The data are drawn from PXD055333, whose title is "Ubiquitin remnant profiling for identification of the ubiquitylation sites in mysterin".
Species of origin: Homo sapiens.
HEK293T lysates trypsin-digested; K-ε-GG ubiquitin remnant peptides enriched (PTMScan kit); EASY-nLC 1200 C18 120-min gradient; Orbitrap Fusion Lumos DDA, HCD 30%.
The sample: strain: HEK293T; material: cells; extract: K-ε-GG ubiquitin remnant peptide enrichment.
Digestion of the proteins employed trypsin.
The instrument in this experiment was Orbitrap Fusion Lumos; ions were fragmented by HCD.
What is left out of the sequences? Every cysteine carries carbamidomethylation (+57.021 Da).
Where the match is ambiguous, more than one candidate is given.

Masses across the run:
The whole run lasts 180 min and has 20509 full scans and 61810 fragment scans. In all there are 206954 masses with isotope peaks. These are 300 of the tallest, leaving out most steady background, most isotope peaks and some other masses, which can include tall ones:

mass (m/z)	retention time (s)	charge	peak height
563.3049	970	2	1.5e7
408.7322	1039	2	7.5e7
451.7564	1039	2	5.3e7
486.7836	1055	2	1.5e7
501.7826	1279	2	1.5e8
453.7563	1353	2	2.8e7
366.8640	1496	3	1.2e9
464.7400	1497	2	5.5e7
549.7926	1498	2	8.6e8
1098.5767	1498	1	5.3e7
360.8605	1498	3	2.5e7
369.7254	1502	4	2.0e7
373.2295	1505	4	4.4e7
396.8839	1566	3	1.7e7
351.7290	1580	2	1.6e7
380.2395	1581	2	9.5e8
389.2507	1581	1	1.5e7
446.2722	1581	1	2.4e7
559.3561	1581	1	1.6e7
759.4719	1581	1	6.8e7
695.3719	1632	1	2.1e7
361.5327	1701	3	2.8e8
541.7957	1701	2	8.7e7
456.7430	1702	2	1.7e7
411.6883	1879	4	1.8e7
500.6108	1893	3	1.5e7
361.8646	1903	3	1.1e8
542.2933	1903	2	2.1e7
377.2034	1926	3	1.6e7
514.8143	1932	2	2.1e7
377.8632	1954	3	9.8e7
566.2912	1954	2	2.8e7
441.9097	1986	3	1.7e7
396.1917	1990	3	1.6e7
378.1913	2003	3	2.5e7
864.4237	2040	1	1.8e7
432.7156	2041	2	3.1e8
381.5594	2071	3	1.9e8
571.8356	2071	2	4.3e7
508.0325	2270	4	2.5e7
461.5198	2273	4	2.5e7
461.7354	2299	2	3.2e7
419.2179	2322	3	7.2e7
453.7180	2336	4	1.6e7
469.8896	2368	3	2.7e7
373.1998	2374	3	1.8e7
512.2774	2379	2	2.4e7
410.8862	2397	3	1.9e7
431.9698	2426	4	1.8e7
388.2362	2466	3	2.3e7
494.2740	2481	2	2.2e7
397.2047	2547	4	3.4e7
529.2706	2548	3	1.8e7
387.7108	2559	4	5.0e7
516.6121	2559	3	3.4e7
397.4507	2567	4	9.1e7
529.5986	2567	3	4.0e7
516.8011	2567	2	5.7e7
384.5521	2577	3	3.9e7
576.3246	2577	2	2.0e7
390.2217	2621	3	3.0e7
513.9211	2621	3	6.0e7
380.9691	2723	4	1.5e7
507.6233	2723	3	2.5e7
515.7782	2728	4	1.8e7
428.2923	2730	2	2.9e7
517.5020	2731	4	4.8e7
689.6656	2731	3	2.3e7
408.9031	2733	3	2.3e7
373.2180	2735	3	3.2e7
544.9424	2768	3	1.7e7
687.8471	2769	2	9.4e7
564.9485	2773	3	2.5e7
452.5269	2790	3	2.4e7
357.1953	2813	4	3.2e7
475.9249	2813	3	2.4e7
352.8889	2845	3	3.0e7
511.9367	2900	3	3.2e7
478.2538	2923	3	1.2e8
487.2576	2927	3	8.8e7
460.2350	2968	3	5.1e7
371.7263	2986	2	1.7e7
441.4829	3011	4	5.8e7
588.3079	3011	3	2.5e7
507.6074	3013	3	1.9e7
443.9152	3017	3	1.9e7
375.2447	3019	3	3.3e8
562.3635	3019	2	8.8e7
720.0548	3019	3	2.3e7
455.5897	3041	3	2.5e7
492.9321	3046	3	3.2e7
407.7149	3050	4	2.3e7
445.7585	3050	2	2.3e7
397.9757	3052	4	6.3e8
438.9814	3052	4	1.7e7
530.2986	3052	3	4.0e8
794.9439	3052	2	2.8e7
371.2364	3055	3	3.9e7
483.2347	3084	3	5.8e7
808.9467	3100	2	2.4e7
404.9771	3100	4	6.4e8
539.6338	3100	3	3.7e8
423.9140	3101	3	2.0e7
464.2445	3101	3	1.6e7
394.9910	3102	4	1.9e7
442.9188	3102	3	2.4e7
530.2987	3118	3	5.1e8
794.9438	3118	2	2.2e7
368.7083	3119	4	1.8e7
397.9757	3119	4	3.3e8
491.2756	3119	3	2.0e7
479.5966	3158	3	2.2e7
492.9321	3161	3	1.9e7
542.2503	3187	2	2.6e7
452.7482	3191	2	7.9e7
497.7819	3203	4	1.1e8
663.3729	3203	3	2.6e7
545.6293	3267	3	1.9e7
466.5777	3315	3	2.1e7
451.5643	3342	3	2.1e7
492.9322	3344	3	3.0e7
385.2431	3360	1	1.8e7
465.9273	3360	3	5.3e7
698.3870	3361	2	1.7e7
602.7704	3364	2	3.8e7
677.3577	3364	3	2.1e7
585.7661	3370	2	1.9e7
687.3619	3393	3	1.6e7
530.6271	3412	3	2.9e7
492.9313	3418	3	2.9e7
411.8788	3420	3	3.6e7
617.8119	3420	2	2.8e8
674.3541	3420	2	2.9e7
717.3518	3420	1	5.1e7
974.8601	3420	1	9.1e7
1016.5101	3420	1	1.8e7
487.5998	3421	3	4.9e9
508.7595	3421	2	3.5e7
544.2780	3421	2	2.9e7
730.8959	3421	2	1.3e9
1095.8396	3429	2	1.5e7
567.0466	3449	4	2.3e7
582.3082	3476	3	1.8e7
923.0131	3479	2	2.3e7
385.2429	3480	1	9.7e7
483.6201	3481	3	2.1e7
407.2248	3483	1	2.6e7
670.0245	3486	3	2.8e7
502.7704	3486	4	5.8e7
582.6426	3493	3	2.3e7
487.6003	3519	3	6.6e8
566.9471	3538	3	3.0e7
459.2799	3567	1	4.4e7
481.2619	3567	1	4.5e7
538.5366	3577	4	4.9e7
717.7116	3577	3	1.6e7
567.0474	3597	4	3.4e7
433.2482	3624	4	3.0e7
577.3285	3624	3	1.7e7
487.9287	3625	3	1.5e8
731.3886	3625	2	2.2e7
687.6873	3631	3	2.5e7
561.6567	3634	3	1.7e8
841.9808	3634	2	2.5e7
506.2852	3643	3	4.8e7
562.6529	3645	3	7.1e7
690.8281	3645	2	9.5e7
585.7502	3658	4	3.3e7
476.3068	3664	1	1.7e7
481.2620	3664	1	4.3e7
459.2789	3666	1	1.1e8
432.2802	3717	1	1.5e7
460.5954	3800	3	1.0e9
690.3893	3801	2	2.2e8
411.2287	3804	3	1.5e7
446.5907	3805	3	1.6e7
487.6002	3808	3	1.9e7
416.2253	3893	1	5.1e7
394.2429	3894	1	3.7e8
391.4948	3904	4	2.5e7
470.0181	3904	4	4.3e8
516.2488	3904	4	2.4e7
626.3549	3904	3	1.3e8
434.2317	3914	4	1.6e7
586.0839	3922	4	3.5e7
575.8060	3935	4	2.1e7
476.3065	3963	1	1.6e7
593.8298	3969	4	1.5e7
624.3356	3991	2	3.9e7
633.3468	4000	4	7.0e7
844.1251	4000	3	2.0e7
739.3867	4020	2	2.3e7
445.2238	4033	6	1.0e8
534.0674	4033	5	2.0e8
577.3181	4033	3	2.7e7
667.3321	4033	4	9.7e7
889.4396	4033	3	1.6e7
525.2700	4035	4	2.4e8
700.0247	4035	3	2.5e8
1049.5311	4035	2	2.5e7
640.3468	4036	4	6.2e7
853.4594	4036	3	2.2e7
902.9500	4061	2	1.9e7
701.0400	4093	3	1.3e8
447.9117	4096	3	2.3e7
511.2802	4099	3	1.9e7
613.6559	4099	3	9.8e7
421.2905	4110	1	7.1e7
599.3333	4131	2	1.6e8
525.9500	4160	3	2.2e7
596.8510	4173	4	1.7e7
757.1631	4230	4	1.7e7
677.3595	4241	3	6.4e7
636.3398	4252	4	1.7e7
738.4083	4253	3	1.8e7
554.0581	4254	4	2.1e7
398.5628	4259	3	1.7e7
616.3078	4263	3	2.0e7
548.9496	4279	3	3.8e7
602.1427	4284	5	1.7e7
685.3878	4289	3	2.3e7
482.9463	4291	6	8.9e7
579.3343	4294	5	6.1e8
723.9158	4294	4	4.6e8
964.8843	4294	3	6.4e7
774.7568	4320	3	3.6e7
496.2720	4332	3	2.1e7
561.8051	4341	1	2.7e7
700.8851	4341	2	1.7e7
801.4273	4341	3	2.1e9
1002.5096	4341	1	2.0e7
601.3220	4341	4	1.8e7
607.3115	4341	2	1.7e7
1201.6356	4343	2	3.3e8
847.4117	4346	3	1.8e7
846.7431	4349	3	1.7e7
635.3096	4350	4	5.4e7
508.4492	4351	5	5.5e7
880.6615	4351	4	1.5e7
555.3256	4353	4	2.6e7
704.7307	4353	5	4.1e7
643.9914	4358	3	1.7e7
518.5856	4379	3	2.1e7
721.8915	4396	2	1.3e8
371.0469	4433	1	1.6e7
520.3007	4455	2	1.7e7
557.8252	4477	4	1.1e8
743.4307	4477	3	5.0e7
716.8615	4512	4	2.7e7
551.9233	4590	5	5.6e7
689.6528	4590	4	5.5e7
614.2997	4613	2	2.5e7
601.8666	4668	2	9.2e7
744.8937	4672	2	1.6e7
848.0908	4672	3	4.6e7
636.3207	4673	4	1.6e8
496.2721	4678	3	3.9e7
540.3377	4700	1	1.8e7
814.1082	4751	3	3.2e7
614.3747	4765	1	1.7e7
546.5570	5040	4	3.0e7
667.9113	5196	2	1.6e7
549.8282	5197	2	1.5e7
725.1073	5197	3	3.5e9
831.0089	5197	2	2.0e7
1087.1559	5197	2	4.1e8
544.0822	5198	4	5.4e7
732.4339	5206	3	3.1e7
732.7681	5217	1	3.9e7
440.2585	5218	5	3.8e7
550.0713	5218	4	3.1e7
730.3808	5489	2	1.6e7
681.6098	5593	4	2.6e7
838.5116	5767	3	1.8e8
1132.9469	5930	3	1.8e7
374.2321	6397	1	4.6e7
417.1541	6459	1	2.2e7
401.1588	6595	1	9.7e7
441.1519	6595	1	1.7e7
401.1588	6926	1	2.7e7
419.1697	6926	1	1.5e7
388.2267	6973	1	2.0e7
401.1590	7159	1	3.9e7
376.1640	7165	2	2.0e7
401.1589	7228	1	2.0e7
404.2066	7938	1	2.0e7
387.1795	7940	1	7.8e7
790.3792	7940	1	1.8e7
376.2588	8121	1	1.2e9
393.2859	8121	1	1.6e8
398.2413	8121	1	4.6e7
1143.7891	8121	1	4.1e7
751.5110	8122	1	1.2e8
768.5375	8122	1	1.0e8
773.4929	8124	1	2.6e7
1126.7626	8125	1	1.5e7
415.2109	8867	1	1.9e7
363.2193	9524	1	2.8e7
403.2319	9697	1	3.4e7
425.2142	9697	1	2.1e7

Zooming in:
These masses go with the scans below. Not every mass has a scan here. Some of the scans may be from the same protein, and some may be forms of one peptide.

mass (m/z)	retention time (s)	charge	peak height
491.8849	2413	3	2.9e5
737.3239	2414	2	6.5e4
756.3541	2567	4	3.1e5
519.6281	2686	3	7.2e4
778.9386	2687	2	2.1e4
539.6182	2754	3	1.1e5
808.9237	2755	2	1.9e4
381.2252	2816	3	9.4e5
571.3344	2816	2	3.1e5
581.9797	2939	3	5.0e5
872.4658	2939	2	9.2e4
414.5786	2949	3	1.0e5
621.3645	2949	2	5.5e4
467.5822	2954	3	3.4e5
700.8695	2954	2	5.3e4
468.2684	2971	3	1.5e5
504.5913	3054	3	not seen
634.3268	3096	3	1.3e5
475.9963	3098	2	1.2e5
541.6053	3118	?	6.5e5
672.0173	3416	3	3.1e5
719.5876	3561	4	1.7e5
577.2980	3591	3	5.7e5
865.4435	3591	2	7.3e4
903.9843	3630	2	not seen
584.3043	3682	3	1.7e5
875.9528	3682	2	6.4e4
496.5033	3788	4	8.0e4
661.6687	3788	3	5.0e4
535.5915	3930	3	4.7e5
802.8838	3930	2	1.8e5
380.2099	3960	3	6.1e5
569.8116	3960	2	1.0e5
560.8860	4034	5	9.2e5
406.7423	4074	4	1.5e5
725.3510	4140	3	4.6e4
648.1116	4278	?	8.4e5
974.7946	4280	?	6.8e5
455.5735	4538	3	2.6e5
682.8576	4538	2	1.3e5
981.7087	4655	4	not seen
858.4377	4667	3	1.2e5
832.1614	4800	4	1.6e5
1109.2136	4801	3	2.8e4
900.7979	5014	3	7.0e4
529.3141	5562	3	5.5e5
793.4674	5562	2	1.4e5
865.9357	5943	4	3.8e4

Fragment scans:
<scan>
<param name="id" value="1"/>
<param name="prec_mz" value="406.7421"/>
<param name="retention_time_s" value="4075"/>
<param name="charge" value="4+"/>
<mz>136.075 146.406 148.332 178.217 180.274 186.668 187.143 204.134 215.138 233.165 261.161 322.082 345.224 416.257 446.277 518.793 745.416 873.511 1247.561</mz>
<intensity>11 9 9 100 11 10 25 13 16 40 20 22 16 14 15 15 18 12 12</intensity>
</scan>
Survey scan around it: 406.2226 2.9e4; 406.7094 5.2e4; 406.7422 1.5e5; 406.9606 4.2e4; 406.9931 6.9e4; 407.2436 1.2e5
Assignment: LFITIYKDALK(+114.04)GK
Reliability: high, 99%
Ion assignments:
136.075: immonium Y
204.134: y2
233.165: a2
261.161: b2
446.277: y3
518.793: y8^2
745.416: y6
873.511: y7

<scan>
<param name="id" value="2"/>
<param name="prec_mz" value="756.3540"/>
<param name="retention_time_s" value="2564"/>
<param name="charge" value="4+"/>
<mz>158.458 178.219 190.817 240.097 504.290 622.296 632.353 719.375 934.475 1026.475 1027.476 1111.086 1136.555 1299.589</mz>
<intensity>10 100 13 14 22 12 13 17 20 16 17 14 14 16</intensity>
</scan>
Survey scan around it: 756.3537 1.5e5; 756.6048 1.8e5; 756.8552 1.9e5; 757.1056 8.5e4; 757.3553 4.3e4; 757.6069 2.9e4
Assignment: GQQQQQQQQGAVGHGYYMAGGTSQK(+114.04)SR
Reliability: low, 60%
Alternatives: another sequence or form, low, 40%
Ion assignments:
504.290: y3
632.353: y4
719.375: y5
934.475: y8
1026.475: y19-17^2
1136.555: y10
1299.589: y11

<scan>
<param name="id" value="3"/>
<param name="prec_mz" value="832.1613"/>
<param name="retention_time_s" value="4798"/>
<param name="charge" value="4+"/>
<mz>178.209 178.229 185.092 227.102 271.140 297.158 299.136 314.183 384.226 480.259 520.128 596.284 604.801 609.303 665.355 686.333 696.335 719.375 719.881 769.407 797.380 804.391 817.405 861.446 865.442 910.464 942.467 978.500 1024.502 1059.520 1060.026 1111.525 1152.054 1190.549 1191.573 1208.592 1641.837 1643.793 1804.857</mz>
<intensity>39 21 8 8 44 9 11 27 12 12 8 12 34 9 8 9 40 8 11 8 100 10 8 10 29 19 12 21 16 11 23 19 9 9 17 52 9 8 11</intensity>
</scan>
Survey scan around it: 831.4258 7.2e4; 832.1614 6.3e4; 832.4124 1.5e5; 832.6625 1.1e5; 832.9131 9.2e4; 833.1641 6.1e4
Assignment: AK(+114.04)PEPDILEEEK(+114.04)IYAYPSNITSETGFR
Reliability: fairly high, 85%
Alternatives: another sequence or form, very low, 15%
Ion assignments:
185.092: PS internal
227.102: PE internal
297.158: b2-17
299.136: PSN internal
314.183: b2
480.259: y4
596.284: y11-17^2
604.801: y11^2
609.303: y5
665.355: PEPDIL internal
686.333: y12^2
696.335: y6
797.380: y7
804.391: b12^2
865.442: b7
910.464: y8
942.467: b14^2
1024.502: y9
1059.520: b16^2
1060.026: b16^2 isotope
1111.525: y10
1191.573: y11-17
1208.592: y11

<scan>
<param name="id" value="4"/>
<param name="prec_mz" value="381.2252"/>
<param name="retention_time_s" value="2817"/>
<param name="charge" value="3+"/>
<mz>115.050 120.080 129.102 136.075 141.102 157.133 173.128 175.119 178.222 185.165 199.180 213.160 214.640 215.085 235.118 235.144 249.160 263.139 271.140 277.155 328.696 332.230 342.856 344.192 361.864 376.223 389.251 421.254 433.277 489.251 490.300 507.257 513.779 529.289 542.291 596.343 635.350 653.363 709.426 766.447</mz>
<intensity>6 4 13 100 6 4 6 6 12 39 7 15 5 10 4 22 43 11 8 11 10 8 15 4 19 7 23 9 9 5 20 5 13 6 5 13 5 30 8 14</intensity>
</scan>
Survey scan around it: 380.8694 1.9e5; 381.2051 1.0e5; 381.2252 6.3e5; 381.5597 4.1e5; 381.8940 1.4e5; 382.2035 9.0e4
Assignment: IVYLYTK(+114.04)K
Reliability: high, 98%
Ion assignments:
129.102: y1-18
136.075: immonium Y
185.165: a2
213.160: b2
235.144: VY-28 internal
249.160: YL-28 internal
263.139: VY internal
277.155: YL internal
344.192: TK(+114.04) internal
376.223: b3
389.251: y2
490.300: y3
507.257: YTK(+114.04) internal
635.350: y4-18
653.363: y4
766.447: y5

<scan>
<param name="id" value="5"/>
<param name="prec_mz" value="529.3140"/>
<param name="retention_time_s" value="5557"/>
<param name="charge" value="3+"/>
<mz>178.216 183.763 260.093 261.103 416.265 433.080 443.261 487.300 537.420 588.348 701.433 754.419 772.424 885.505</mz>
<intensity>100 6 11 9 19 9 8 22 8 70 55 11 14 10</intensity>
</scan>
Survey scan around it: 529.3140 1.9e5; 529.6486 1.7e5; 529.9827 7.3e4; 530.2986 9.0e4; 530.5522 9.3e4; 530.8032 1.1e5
Assignment: ESLK(+114.04)SLILTALQR
Reliability: fairly high, 90%
Ion assignments:
416.265: y3
443.261: b7^2
487.300: y4
588.348: y5
701.433: y6
754.419: b6-18
772.424: b6
885.505: b7

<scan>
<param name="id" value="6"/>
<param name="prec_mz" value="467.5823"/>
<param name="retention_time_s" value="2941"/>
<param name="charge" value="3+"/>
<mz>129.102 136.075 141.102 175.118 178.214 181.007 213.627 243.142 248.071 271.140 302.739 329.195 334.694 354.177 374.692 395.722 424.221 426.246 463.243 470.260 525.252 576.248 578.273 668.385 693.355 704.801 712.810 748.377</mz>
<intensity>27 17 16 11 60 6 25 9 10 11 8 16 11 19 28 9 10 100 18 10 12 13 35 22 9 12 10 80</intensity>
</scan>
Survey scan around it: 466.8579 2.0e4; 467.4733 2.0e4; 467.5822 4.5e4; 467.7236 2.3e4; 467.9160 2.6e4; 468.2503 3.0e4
Assignment: SCGTLTLK(+114.04)PPGR
Reliability: fairly high, 90%
Ion assignments:
175.118: y1
213.627: y4^2
248.071: b2
329.195: y3
334.694: y5^2
426.246: y4
668.385: y5

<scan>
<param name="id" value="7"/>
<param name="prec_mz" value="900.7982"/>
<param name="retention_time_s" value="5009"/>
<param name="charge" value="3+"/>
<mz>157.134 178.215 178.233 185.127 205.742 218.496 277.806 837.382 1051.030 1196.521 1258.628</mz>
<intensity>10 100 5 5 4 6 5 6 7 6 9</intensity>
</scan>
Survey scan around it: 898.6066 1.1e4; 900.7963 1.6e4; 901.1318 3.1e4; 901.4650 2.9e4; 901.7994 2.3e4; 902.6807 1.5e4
Assignment: AIADTGANVVVTGGK(+114.04)VADMALHYANK
Reliability: low, 55%
Alternatives: another sequence or form, low, 45%
Ion assignments:
157.134: a2
185.127: b2
1051.030: y19^2
1258.628: y24^2

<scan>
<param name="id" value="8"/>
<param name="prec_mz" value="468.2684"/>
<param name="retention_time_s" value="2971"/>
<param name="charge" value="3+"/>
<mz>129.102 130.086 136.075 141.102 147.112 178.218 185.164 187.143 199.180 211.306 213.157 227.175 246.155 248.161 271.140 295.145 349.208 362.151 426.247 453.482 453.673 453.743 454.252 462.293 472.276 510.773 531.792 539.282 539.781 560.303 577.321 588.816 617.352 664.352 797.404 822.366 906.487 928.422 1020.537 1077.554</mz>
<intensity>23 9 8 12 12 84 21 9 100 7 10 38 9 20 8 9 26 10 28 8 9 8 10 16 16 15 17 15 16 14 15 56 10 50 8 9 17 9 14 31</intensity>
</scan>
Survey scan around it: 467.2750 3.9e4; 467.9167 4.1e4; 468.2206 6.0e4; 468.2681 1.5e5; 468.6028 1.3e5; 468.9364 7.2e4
Assignment: LLVGNK(+114.04)SDLTTK
Reliability: high, 99%
Ion assignments:
129.102: y1-18
130.086: y1-17
147.112: y1
199.180: a2
227.175: b2
248.161: y2
271.140: VGN internal
349.208: y3
453.743: y7^2
462.293: y4
510.773: y8^2
539.282: y9^2
539.781: y9^2 isotope
560.303: y5-17
577.321: y5
588.816: y10^2
664.352: y6
906.487: y7
1020.537: y8
1077.554: y9

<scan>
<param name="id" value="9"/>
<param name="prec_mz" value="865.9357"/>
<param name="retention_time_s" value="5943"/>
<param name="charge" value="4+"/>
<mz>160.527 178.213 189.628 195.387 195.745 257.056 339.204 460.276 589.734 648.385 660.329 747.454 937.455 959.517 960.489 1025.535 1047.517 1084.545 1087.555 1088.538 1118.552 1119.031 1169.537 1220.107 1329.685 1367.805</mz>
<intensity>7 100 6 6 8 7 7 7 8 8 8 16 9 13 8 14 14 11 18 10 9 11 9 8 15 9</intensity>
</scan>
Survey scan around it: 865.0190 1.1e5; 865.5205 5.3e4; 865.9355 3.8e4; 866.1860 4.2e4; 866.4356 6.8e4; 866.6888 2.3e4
Assignment: GAHGIIVVYDVTDQESYANVK(+114.04)QWLQEIDR
Reliability: fairly high, 90%
Ion assignments:
648.385: b7
660.329: y5
747.454: b8
1025.535: b10
1087.555: y8
1118.552: y17^2
1329.685: y9

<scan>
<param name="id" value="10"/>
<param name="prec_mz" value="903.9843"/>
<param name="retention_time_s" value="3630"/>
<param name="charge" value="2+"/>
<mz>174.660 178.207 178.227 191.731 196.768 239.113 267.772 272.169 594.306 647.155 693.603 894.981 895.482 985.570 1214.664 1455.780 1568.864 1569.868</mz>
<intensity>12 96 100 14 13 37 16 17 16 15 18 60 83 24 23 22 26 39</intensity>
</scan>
Assignment: HTLNQIDSVK(+114.04)VWPR
Reliability: fairly high, 90%
Ion assignments:
239.113: b2
272.169: y2
594.306: b5
894.981: parent-18^2
895.482: parent-17^2
985.570: y7
1455.780: y11
1568.864: y12
1569.868: y12 isotope

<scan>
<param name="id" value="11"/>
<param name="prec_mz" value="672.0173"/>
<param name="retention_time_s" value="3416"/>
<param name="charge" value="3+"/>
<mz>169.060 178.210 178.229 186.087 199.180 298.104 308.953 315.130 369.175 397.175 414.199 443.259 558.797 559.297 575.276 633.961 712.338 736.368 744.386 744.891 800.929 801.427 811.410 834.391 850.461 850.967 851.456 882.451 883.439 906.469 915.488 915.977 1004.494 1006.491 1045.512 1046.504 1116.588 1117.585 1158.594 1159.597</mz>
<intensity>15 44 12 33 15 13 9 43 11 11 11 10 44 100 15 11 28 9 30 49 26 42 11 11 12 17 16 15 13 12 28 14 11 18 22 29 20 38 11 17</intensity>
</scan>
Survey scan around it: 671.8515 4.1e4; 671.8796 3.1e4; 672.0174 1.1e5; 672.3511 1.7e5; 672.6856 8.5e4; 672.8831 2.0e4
Assignment: ANEVISK(+114.04)LYAVHQEGNK
Reliability: high, 99%
Ion assignments:
169.060: b2-17
186.087: b2
298.104: b3-17
315.130: b3
397.175: b4-17
414.199: b4
443.259: ISK(+114.04) internal
575.276: y5
712.338: y6
744.386: y12^2
744.891: y12^2 isotope
800.929: y13^2
801.427: y13^2 isotope
811.410: y7
850.461: y14^2
850.967: y14^2 isotope
882.451: y8
906.469: y15-17^2
1045.512: y9
1158.594: y10

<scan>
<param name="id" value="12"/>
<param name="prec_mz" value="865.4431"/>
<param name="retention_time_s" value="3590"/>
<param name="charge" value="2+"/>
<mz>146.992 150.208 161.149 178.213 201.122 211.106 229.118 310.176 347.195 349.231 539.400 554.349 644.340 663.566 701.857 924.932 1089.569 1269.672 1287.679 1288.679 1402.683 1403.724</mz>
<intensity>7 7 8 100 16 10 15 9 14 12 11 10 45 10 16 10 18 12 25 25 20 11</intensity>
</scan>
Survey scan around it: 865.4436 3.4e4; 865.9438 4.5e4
Assignment: EVVDPTK(+114.04)CNLLAEK
Reliability: fairly high, 90%
Ion assignments:
201.122: a2
211.106: b2-18
229.118: b2
310.176: b3-18
347.195: y3
644.340: y10^2
701.857: y11^2
1089.569: y8
1269.672: y10-18
1287.679: y10
1288.679: y10 isotope
1402.683: y11

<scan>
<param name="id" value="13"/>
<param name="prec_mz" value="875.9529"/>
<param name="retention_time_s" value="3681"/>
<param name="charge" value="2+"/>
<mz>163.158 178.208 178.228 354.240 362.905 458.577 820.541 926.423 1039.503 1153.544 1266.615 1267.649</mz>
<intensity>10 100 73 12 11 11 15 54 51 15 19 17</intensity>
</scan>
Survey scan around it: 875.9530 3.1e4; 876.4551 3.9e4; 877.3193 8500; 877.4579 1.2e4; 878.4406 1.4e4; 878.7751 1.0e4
Assignment: IEK(+114.04)NILSSADYVER
Reliability: low, 60%
Alternatives: another sequence or form, low, 40%
Ion assignments:
926.423: y8
1039.503: y9
1266.615: y11

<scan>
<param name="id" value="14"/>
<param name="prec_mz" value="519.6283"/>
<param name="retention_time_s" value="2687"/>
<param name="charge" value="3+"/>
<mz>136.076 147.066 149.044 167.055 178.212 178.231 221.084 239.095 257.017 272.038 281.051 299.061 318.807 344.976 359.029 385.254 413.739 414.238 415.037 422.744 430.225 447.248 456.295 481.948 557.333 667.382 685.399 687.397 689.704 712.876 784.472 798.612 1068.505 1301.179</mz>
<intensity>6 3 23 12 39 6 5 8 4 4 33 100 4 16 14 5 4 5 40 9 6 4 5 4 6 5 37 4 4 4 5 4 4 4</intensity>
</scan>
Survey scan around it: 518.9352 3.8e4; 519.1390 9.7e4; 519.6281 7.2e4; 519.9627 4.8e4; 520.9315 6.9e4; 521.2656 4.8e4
Assignment: RLCK(+114.04)TVGATALPR
Reliability: high, 99%
Ion assignments:
385.254: y3
430.225: b3
456.295: y4
557.333: y5
667.382: y7-18
685.399: y7
784.472: y8

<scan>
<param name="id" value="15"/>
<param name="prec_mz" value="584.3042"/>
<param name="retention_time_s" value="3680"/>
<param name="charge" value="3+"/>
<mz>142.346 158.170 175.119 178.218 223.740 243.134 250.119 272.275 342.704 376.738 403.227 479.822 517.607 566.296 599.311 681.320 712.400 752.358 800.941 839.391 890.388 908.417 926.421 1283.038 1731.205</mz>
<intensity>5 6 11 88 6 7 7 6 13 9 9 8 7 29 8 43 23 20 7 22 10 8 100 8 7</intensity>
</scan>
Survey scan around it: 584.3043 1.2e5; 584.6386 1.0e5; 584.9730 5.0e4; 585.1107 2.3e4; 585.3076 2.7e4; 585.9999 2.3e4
Assignment: IEK(+114.04)NILSSADYVER
Reliability: high, 99%
Ion assignments:
175.119: y1
243.134: b2
403.227: y3
566.296: y4
599.311: b4
681.320: y5
712.400: b5
752.358: y6
839.391: y7
908.417: y8-18
926.421: y8

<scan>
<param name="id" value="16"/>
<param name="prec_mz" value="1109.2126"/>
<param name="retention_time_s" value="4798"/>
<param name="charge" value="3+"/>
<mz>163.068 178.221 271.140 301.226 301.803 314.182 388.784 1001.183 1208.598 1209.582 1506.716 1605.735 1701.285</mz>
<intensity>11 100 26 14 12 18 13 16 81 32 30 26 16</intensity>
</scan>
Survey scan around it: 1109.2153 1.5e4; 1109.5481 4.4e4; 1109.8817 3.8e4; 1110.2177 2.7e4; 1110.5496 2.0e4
Assignment: AK(+114.04)PEPDILEEEK(+114.04)IYAYPSNITSETGFR
Reliability: very low, 35%
Alternatives: another sequence or form, medium, 65%
Ion assignments:
314.182: b2
1208.598: y11
1506.716: y25^2
1605.735: y14

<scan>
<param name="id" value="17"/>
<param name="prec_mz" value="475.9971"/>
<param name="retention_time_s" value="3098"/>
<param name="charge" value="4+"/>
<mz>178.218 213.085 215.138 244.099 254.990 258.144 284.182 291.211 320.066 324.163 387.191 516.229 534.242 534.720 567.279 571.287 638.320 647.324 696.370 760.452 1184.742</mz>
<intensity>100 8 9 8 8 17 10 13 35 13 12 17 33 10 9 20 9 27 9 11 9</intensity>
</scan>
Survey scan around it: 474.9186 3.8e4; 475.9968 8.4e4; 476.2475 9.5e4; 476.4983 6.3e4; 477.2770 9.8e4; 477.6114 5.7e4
Assignment: FNK(+114.04)AKPEPDILEEEK
Reliability: very low, 30%
Alternatives: FNKAK(+114.04)PEPDILEEEK, very low, 30%; another sequence or form, low, 40%
Ion assignments, taking the likeliest candidate:
258.144: y2-18
324.163: y5^2
387.191: y3-18
516.229: y4-18
534.242: y4
571.287: b9^2
647.324: y5

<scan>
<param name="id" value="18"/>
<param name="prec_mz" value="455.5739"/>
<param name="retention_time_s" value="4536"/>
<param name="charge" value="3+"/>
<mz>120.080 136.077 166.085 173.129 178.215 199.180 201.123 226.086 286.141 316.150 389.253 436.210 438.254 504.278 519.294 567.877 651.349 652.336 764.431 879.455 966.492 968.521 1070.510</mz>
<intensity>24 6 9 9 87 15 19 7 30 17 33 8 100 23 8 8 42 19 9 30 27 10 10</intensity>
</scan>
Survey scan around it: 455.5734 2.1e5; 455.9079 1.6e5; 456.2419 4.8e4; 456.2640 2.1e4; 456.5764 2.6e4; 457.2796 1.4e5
Assignment: DGIISDIFDK(+114.04)K
Reliability: fairly high, 85%
Alternatives: DGIISDIFDKK(+114.04), very low, 15%
Ion assignments, taking the likeliest candidate:
120.080: immonium F
286.141: b3
316.150: ISD internal
389.253: y2
504.278: y3
651.349: y4
764.431: y5
879.455: y6
966.492: y7

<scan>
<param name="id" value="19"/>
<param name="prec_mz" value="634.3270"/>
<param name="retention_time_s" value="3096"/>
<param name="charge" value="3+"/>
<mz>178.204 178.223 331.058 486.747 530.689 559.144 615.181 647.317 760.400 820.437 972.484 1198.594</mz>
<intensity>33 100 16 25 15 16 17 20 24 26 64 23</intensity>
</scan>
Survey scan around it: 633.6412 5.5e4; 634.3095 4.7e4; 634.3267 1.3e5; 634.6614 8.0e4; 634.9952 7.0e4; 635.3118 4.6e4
Assignment: FNK(+114.04)AKPEPDILEEEK
Reliability: medium, 70%
Alternatives: FNKAK(+114.04)PEPDILEEEK, very low, 20%
Ion assignments, taking the likeliest candidate:
486.747: y8^2
647.317: y5
760.400: y6
820.437: y13^2
972.484: y8
1198.594: y10

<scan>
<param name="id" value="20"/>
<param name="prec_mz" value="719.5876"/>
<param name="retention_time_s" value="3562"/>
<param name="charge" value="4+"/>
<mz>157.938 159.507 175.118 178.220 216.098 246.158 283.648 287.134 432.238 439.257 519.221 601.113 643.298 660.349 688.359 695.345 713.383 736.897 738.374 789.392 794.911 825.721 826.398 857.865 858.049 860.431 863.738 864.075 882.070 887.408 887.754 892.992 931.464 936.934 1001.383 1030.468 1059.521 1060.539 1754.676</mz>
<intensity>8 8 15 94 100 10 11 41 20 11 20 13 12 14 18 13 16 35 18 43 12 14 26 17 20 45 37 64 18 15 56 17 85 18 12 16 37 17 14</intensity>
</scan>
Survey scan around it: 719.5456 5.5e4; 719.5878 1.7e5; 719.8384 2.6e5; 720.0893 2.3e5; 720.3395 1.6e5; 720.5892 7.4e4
Assignment: SQAPCANKDEADLSSK(+114.04)QAAEEVWAR
Reliability: fairly high, 95%
Ion assignments:
175.118: y1
216.098: b2
246.158: y2
287.134: b3
432.238: y3
660.349: y5
738.374: y12^2
789.392: y6
794.911: y13^2
860.431: y7
863.738: y22^3
864.075: y22^3 isotope
887.408: y23^3
931.464: y8
1059.521: y9

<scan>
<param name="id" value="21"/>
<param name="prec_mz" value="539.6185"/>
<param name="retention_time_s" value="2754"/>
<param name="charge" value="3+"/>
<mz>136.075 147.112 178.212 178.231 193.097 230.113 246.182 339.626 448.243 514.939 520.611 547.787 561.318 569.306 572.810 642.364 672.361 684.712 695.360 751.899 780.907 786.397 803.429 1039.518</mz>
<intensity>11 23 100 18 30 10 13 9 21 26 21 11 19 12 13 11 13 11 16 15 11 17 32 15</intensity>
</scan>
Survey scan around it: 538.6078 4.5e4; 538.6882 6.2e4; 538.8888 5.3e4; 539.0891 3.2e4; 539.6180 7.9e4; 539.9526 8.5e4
Assignment: GYK(+114.04)HTLNQIDSVK
Reliability: fairly high, 90%
Ion assignments:
136.075: immonium Y
147.112: y1
193.097: a2
246.182: y2
448.243: y4
520.611: y12^3
561.318: y5
569.306: y10-17^2
672.361: y6-17
786.397: y7-17
803.429: y7

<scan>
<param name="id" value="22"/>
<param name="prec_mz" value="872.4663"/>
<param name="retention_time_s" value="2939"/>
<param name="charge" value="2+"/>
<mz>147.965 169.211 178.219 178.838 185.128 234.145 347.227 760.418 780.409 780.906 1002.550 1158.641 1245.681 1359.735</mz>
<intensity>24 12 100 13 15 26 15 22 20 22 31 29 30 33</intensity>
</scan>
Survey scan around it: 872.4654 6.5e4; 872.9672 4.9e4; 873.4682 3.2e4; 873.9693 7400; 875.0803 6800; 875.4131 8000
Assignment: ALAENSGVK(+114.04)ANEVISK
Reliability: high, 99%
Ion assignments:
185.128: b2
234.145: y2
347.227: y3
760.418: y7
780.409: y14^2
780.906: y14^2 isotope
1002.550: y8
1158.641: y10
1245.681: y11
1359.735: y12

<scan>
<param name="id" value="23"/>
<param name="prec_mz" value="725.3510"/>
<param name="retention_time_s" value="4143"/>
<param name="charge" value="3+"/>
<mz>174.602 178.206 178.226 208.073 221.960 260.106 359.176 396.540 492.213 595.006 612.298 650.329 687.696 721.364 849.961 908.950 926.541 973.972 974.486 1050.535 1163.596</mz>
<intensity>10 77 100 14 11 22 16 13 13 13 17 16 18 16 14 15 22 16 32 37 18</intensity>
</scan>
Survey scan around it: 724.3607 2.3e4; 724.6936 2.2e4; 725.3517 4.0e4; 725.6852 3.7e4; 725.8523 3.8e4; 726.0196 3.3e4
Assignment: VCVVCYETISK(+114.04)AQAFER
Reliability: fairly high, 90%
Ion assignments:
260.106: b2
359.176: b3
650.329: y5
721.364: y6
1050.535: y8

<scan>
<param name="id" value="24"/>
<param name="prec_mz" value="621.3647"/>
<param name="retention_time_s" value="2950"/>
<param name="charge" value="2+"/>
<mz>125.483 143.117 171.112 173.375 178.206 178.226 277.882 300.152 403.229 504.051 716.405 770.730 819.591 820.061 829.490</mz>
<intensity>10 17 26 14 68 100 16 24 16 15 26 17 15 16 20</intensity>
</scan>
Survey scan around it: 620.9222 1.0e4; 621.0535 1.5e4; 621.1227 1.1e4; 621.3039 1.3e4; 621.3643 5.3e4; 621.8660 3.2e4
Assignment: AVELLK(+114.04)AAQGK
Reliability: high, 98%
Ion assignments:
143.117: a2
171.112: b2
300.152: b3
403.229: y4
716.405: y6
829.490: y7

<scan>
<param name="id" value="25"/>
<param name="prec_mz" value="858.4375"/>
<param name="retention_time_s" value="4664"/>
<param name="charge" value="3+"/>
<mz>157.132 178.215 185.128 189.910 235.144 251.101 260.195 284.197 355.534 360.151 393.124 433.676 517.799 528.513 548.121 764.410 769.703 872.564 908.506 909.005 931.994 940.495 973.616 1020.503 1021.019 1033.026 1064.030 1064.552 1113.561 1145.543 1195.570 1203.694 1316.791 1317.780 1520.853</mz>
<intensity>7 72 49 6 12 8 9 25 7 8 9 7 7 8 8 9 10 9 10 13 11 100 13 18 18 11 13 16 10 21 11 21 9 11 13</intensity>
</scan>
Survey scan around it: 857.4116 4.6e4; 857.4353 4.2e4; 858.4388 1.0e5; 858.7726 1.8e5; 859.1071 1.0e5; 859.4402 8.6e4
Assignment: IAVYSCPFDGM(+15.99)ITETK(+114.04)GTVLIK
Reliability: fairly high, 90%
Alternatives: IAVYSCPFDGM(+15.99)ITETKGTVLIK(+114.04), very low, 5%
Ion assignments, taking the likeliest candidate:
157.132: a2
185.128: b2
251.101: YS internal
260.195: y2
284.197: b3
872.564: y7
931.994: y16-17^2
940.495: y16^2
973.616: y8
1020.503: y17^2
1064.030: y18^2
1113.561: y19-64^2
1145.543: y19^2
1203.694: y10
1316.791: y11
1520.853: y13

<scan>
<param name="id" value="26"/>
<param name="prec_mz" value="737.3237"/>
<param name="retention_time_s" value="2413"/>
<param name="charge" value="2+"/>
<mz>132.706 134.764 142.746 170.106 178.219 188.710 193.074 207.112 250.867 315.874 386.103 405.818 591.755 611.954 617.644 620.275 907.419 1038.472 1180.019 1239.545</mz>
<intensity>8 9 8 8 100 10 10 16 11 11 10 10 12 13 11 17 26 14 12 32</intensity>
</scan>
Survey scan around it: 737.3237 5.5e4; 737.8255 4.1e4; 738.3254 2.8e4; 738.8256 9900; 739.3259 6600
Assignment: AYGGSMCAK(+114.04)CVR
Reliability: fairly high, 90%
Ion assignments:
207.112: a2
591.755: y9^2
620.275: y10^2
907.419: y6
1038.472: y7
1239.545: y10

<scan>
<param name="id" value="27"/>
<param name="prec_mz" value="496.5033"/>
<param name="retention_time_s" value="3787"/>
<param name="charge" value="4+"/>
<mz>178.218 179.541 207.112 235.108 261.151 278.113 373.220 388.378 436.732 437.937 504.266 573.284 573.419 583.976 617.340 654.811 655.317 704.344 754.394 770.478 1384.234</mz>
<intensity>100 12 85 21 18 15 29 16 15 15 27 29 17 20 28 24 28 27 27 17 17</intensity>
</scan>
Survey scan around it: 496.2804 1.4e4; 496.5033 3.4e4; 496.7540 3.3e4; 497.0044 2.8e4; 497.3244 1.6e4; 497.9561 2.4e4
Assignment: SFVK(+114.04)VYNYNHLMPTR
Reliability: high, 99%
Ion assignments:
207.112: a2
235.108: b2
278.113: YN internal
373.220: y3
504.266: y4
573.284: y9^2
617.340: y5
654.811: y10^2
655.317: y10^2 isotope
704.344: y11^2
754.394: y6

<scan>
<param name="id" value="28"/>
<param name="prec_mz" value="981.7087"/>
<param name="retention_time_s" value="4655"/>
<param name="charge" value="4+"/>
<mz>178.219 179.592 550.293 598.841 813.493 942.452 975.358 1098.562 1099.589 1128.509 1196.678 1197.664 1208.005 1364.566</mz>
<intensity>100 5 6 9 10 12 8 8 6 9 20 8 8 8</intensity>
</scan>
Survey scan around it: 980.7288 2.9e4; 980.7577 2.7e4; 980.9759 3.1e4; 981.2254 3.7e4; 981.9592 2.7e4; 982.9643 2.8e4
Assignment: AAHEALGQFCCALHK(+114.04)ACQSCPSEPNTAALQAALAR
Reliability: low, 60%
Alternatives: another sequence or form, low, 40%
Ion assignments:
598.841: y12^2
813.493: y8
1196.678: y12
1208.005: b20^2
1364.566: b23^2

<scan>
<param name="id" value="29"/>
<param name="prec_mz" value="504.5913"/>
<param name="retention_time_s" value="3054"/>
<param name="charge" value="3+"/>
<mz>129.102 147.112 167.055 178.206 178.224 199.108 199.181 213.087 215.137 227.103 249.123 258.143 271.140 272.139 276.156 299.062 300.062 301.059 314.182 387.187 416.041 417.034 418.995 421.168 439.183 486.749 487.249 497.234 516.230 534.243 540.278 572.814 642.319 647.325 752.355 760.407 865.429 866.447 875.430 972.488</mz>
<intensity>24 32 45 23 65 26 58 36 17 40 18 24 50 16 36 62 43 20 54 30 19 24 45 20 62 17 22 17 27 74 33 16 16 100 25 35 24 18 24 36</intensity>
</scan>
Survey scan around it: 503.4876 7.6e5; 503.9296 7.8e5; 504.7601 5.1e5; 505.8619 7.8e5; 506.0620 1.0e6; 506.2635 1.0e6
Assignment: AK(+114.04)PEPDILEEEK
Reliability: high, 99%
Ion assignments:
129.102: y1-18
147.112: y1
199.108: PE-28 internal
213.087: PD internal
227.103: PE internal
258.143: y2-18
276.156: y2
314.182: b2
387.187: y3-18
439.183: PEPD internal
486.749: y8^2
516.230: y4-18
534.243: y4
540.278: b4
647.325: y5
752.355: b6
760.407: y6
865.429: b7
875.430: y7
972.488: y8

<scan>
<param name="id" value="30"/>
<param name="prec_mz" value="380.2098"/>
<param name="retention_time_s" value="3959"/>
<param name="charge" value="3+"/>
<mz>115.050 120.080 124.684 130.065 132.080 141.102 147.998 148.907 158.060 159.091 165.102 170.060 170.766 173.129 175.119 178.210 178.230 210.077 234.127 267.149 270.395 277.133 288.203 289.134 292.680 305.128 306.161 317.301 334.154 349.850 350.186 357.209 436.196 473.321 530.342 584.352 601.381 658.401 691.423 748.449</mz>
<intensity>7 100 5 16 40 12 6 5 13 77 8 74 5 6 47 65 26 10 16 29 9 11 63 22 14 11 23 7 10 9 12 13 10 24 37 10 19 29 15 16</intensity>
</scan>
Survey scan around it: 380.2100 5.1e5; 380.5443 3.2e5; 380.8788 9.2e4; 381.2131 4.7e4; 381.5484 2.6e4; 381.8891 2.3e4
Assignment: WFFQK(+114.04)LR
Reliability: high, 99%
Ion assignments:
120.080: immonium F
159.091: immonium W
175.119: y1
288.203: y2
306.161: a2
334.154: b2
530.342: y3
658.401: y4

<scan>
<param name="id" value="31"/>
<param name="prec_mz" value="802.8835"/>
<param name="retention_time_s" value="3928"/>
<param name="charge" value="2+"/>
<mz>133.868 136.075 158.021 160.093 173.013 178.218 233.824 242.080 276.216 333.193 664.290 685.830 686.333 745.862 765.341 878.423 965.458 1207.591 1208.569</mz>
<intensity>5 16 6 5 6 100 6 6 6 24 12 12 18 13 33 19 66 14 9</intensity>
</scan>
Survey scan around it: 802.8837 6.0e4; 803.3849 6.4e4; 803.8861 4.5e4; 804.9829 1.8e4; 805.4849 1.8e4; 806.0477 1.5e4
Assignment: FSYK(+114.04)SITTDDWK
Reliability: high, 99%
Ion assignments:
136.075: immonium Y
333.193: y2
664.290: y5
685.830: y10^2
686.333: y10^2 isotope
765.341: y6
878.423: y7
965.458: y8
1207.591: y9

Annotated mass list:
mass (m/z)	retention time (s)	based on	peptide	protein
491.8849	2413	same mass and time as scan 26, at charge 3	AYGGSMCAK(+114.04)CVR	RPL34
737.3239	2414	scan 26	AYGGSMCAK(+114.04)CVR	RPL34
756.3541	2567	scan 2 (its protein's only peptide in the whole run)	GQQQQQQQQGAVGHGYYMAGGTSQK(+114.04)SR (uncertain)	AMOTL1, if the peptide is right (rests on one peptide)
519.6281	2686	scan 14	RLCK(+114.04)TVGATALPR	CCT8
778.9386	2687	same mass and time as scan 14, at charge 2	RLCK(+114.04)TVGATALPR	CCT8
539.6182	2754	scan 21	GYK(+114.04)HTLNQIDSVK	AHSG of Bos taurus, a contaminant
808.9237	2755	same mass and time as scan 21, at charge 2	GYK(+114.04)HTLNQIDSVK	AHSG of Bos taurus, a contaminant
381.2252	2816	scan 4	IVYLYTK(+114.04)K	RPL34
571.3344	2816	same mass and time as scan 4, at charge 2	IVYLYTK(+114.04)K	RPL34
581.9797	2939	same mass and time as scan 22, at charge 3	ALAENSGVK(+114.04)ANEVISK	CCT8
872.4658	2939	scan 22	ALAENSGVK(+114.04)ANEVISK	CCT8
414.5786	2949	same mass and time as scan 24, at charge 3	AVELLK(+114.04)AAQGK	LIN7C
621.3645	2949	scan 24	AVELLK(+114.04)AAQGK	LIN7C
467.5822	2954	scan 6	SCGTLTLK(+114.04)PPGR	IPO4
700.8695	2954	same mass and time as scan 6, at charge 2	SCGTLTLK(+114.04)PPGR	IPO4
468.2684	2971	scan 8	LLVGNK(+114.04)SDLTTK	RAB1B (or a close relative)
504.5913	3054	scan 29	AK(+114.04)PEPDILEEEK	TMEM192
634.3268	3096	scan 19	FNK(+114.04)AKPEPDILEEEK (site uncertain)	TMEM192
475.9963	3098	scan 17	FNK(+114.04)AKPEPDILEEEK (only a guess)	TMEM192, if the peptide is right
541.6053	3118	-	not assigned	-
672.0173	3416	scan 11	ANEVISK(+114.04)LYAVHQEGNK	CCT8
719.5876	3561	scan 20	SQAPCANKDEADLSSK(+114.04)QAAEEVWAR	TMEM209
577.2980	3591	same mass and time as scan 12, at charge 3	EVVDPTK(+114.04)CNLLAEK	AHSG of Bos taurus, a contaminant
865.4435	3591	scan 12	EVVDPTK(+114.04)CNLLAEK	AHSG of Bos taurus, a contaminant
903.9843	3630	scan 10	HTLNQIDSVK(+114.04)VWPR	AHSG of Bos taurus, a contaminant
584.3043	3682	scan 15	IEK(+114.04)NILSSADYVER	STX4
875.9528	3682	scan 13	IEK(+114.04)NILSSADYVER (uncertain)	STX4, if the peptide is right
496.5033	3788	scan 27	SFVK(+114.04)VYNYNHLMPTR	RPL27
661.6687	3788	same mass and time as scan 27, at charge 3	SFVK(+114.04)VYNYNHLMPTR	RPL27
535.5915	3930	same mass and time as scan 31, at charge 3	FSYK(+114.04)SITTDDWK	LTA4H
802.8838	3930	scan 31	FSYK(+114.04)SITTDDWK	LTA4H
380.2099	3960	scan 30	WFFQK(+114.04)LR	RPL27
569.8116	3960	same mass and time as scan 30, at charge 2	WFFQK(+114.04)LR	RPL27
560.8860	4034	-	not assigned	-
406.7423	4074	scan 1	LFITIYKDALK(+114.04)GK	ZFYVE16
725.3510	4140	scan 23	VCVVCYETISK(+114.04)AQAFER	ZFYVE16
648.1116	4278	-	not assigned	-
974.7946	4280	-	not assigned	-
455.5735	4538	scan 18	DGIISDIFDK(+114.04)K (site uncertain)	EIF2AK2
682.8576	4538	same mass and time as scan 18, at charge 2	DGIISDIFDK(+114.04)K (site uncertain)	EIF2AK2
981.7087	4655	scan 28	AAHEALGQFCCALHK(+114.04)ACQSCPSEPNTAALQAALAR (uncertain)	IPO4, if the peptide is right
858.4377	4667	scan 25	IAVYSCPFDGM(+15.99)ITETK(+114.04)GTVLIK (site uncertain)	CCT8
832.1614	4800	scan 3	AK(+114.04)PEPDILEEEK(+114.04)IYAYPSNITSETGFR	TMEM192
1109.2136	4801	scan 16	AK(+114.04)PEPDILEEEK(+114.04)IYAYPSNITSETGFR (only a guess)	TMEM192, if the peptide is right
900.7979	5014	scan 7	AIADTGANVVVTGGK(+114.04)VADMALHYANK (uncertain)	CCT8, if the peptide is right
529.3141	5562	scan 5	ESLK(+114.04)SLILTALQR	IPO4
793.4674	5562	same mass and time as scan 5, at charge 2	ESLK(+114.04)SLILTALQR	IPO4
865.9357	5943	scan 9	GAHGIIVVYDVTDQESYANVK(+114.04)QWLQEIDR	RAB1B

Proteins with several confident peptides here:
- Scans 1 and 23: 2 peptides of Zinc finger FYVE domain-containing protein 16 (ZFYVE16, Q7Z3T8). These scans cover residues 796-812 and 1117-1129 of its 1539 residues.
- Scans 3, 19 and 29: 3 peptides of Transmembrane protein 192 (TMEM192, Q8IY95). These scans cover residues 197-226 of its 271 residues. Scans 16 and 17 may belong here too.
- Scans 4 and 26: 2 peptides of Large ribosomal subunit protein eL34 (RPL34, P49207). These scans cover residues 30-37 and 77-88 of its 117 residues.
- Scans 5 and 6: 2 peptides of Importin-4 (IPO4, Q8TEX9). These scans cover residues 78-90 and 781-792 of its 1081 residues. Scan 28 may belong here too.
- Scans 8 and 9: 2 peptides of Ras-related protein Rab-1B (RAB1B, Q9H0U4). These scans cover residues 80-108 and 117-128 of its 201 residues. 1 of the peptides could also come from a close relative.
- Scans 10, 12 and 21: 3 peptides of Alpha-2-HS-glycoprotein (AHSG, P12763, Bos taurus), a common contaminant. These scans cover residues 55-71 and 212-225 of its 359 residues.
- Scans 11, 14, 22 and 25: 4 peptides of T-complex protein 1 subunit theta (CCT8, P50990). These scans cover residues 239-260, 323-335 and 451-476 of its 548 residues. Scan 7 may belong here too.
- Scans 27 and 30: 2 peptides of Large ribosomal subunit protein eL27 (RPL27, P61353). These scans cover residues 70-84 and 129-135 of its 136 residues.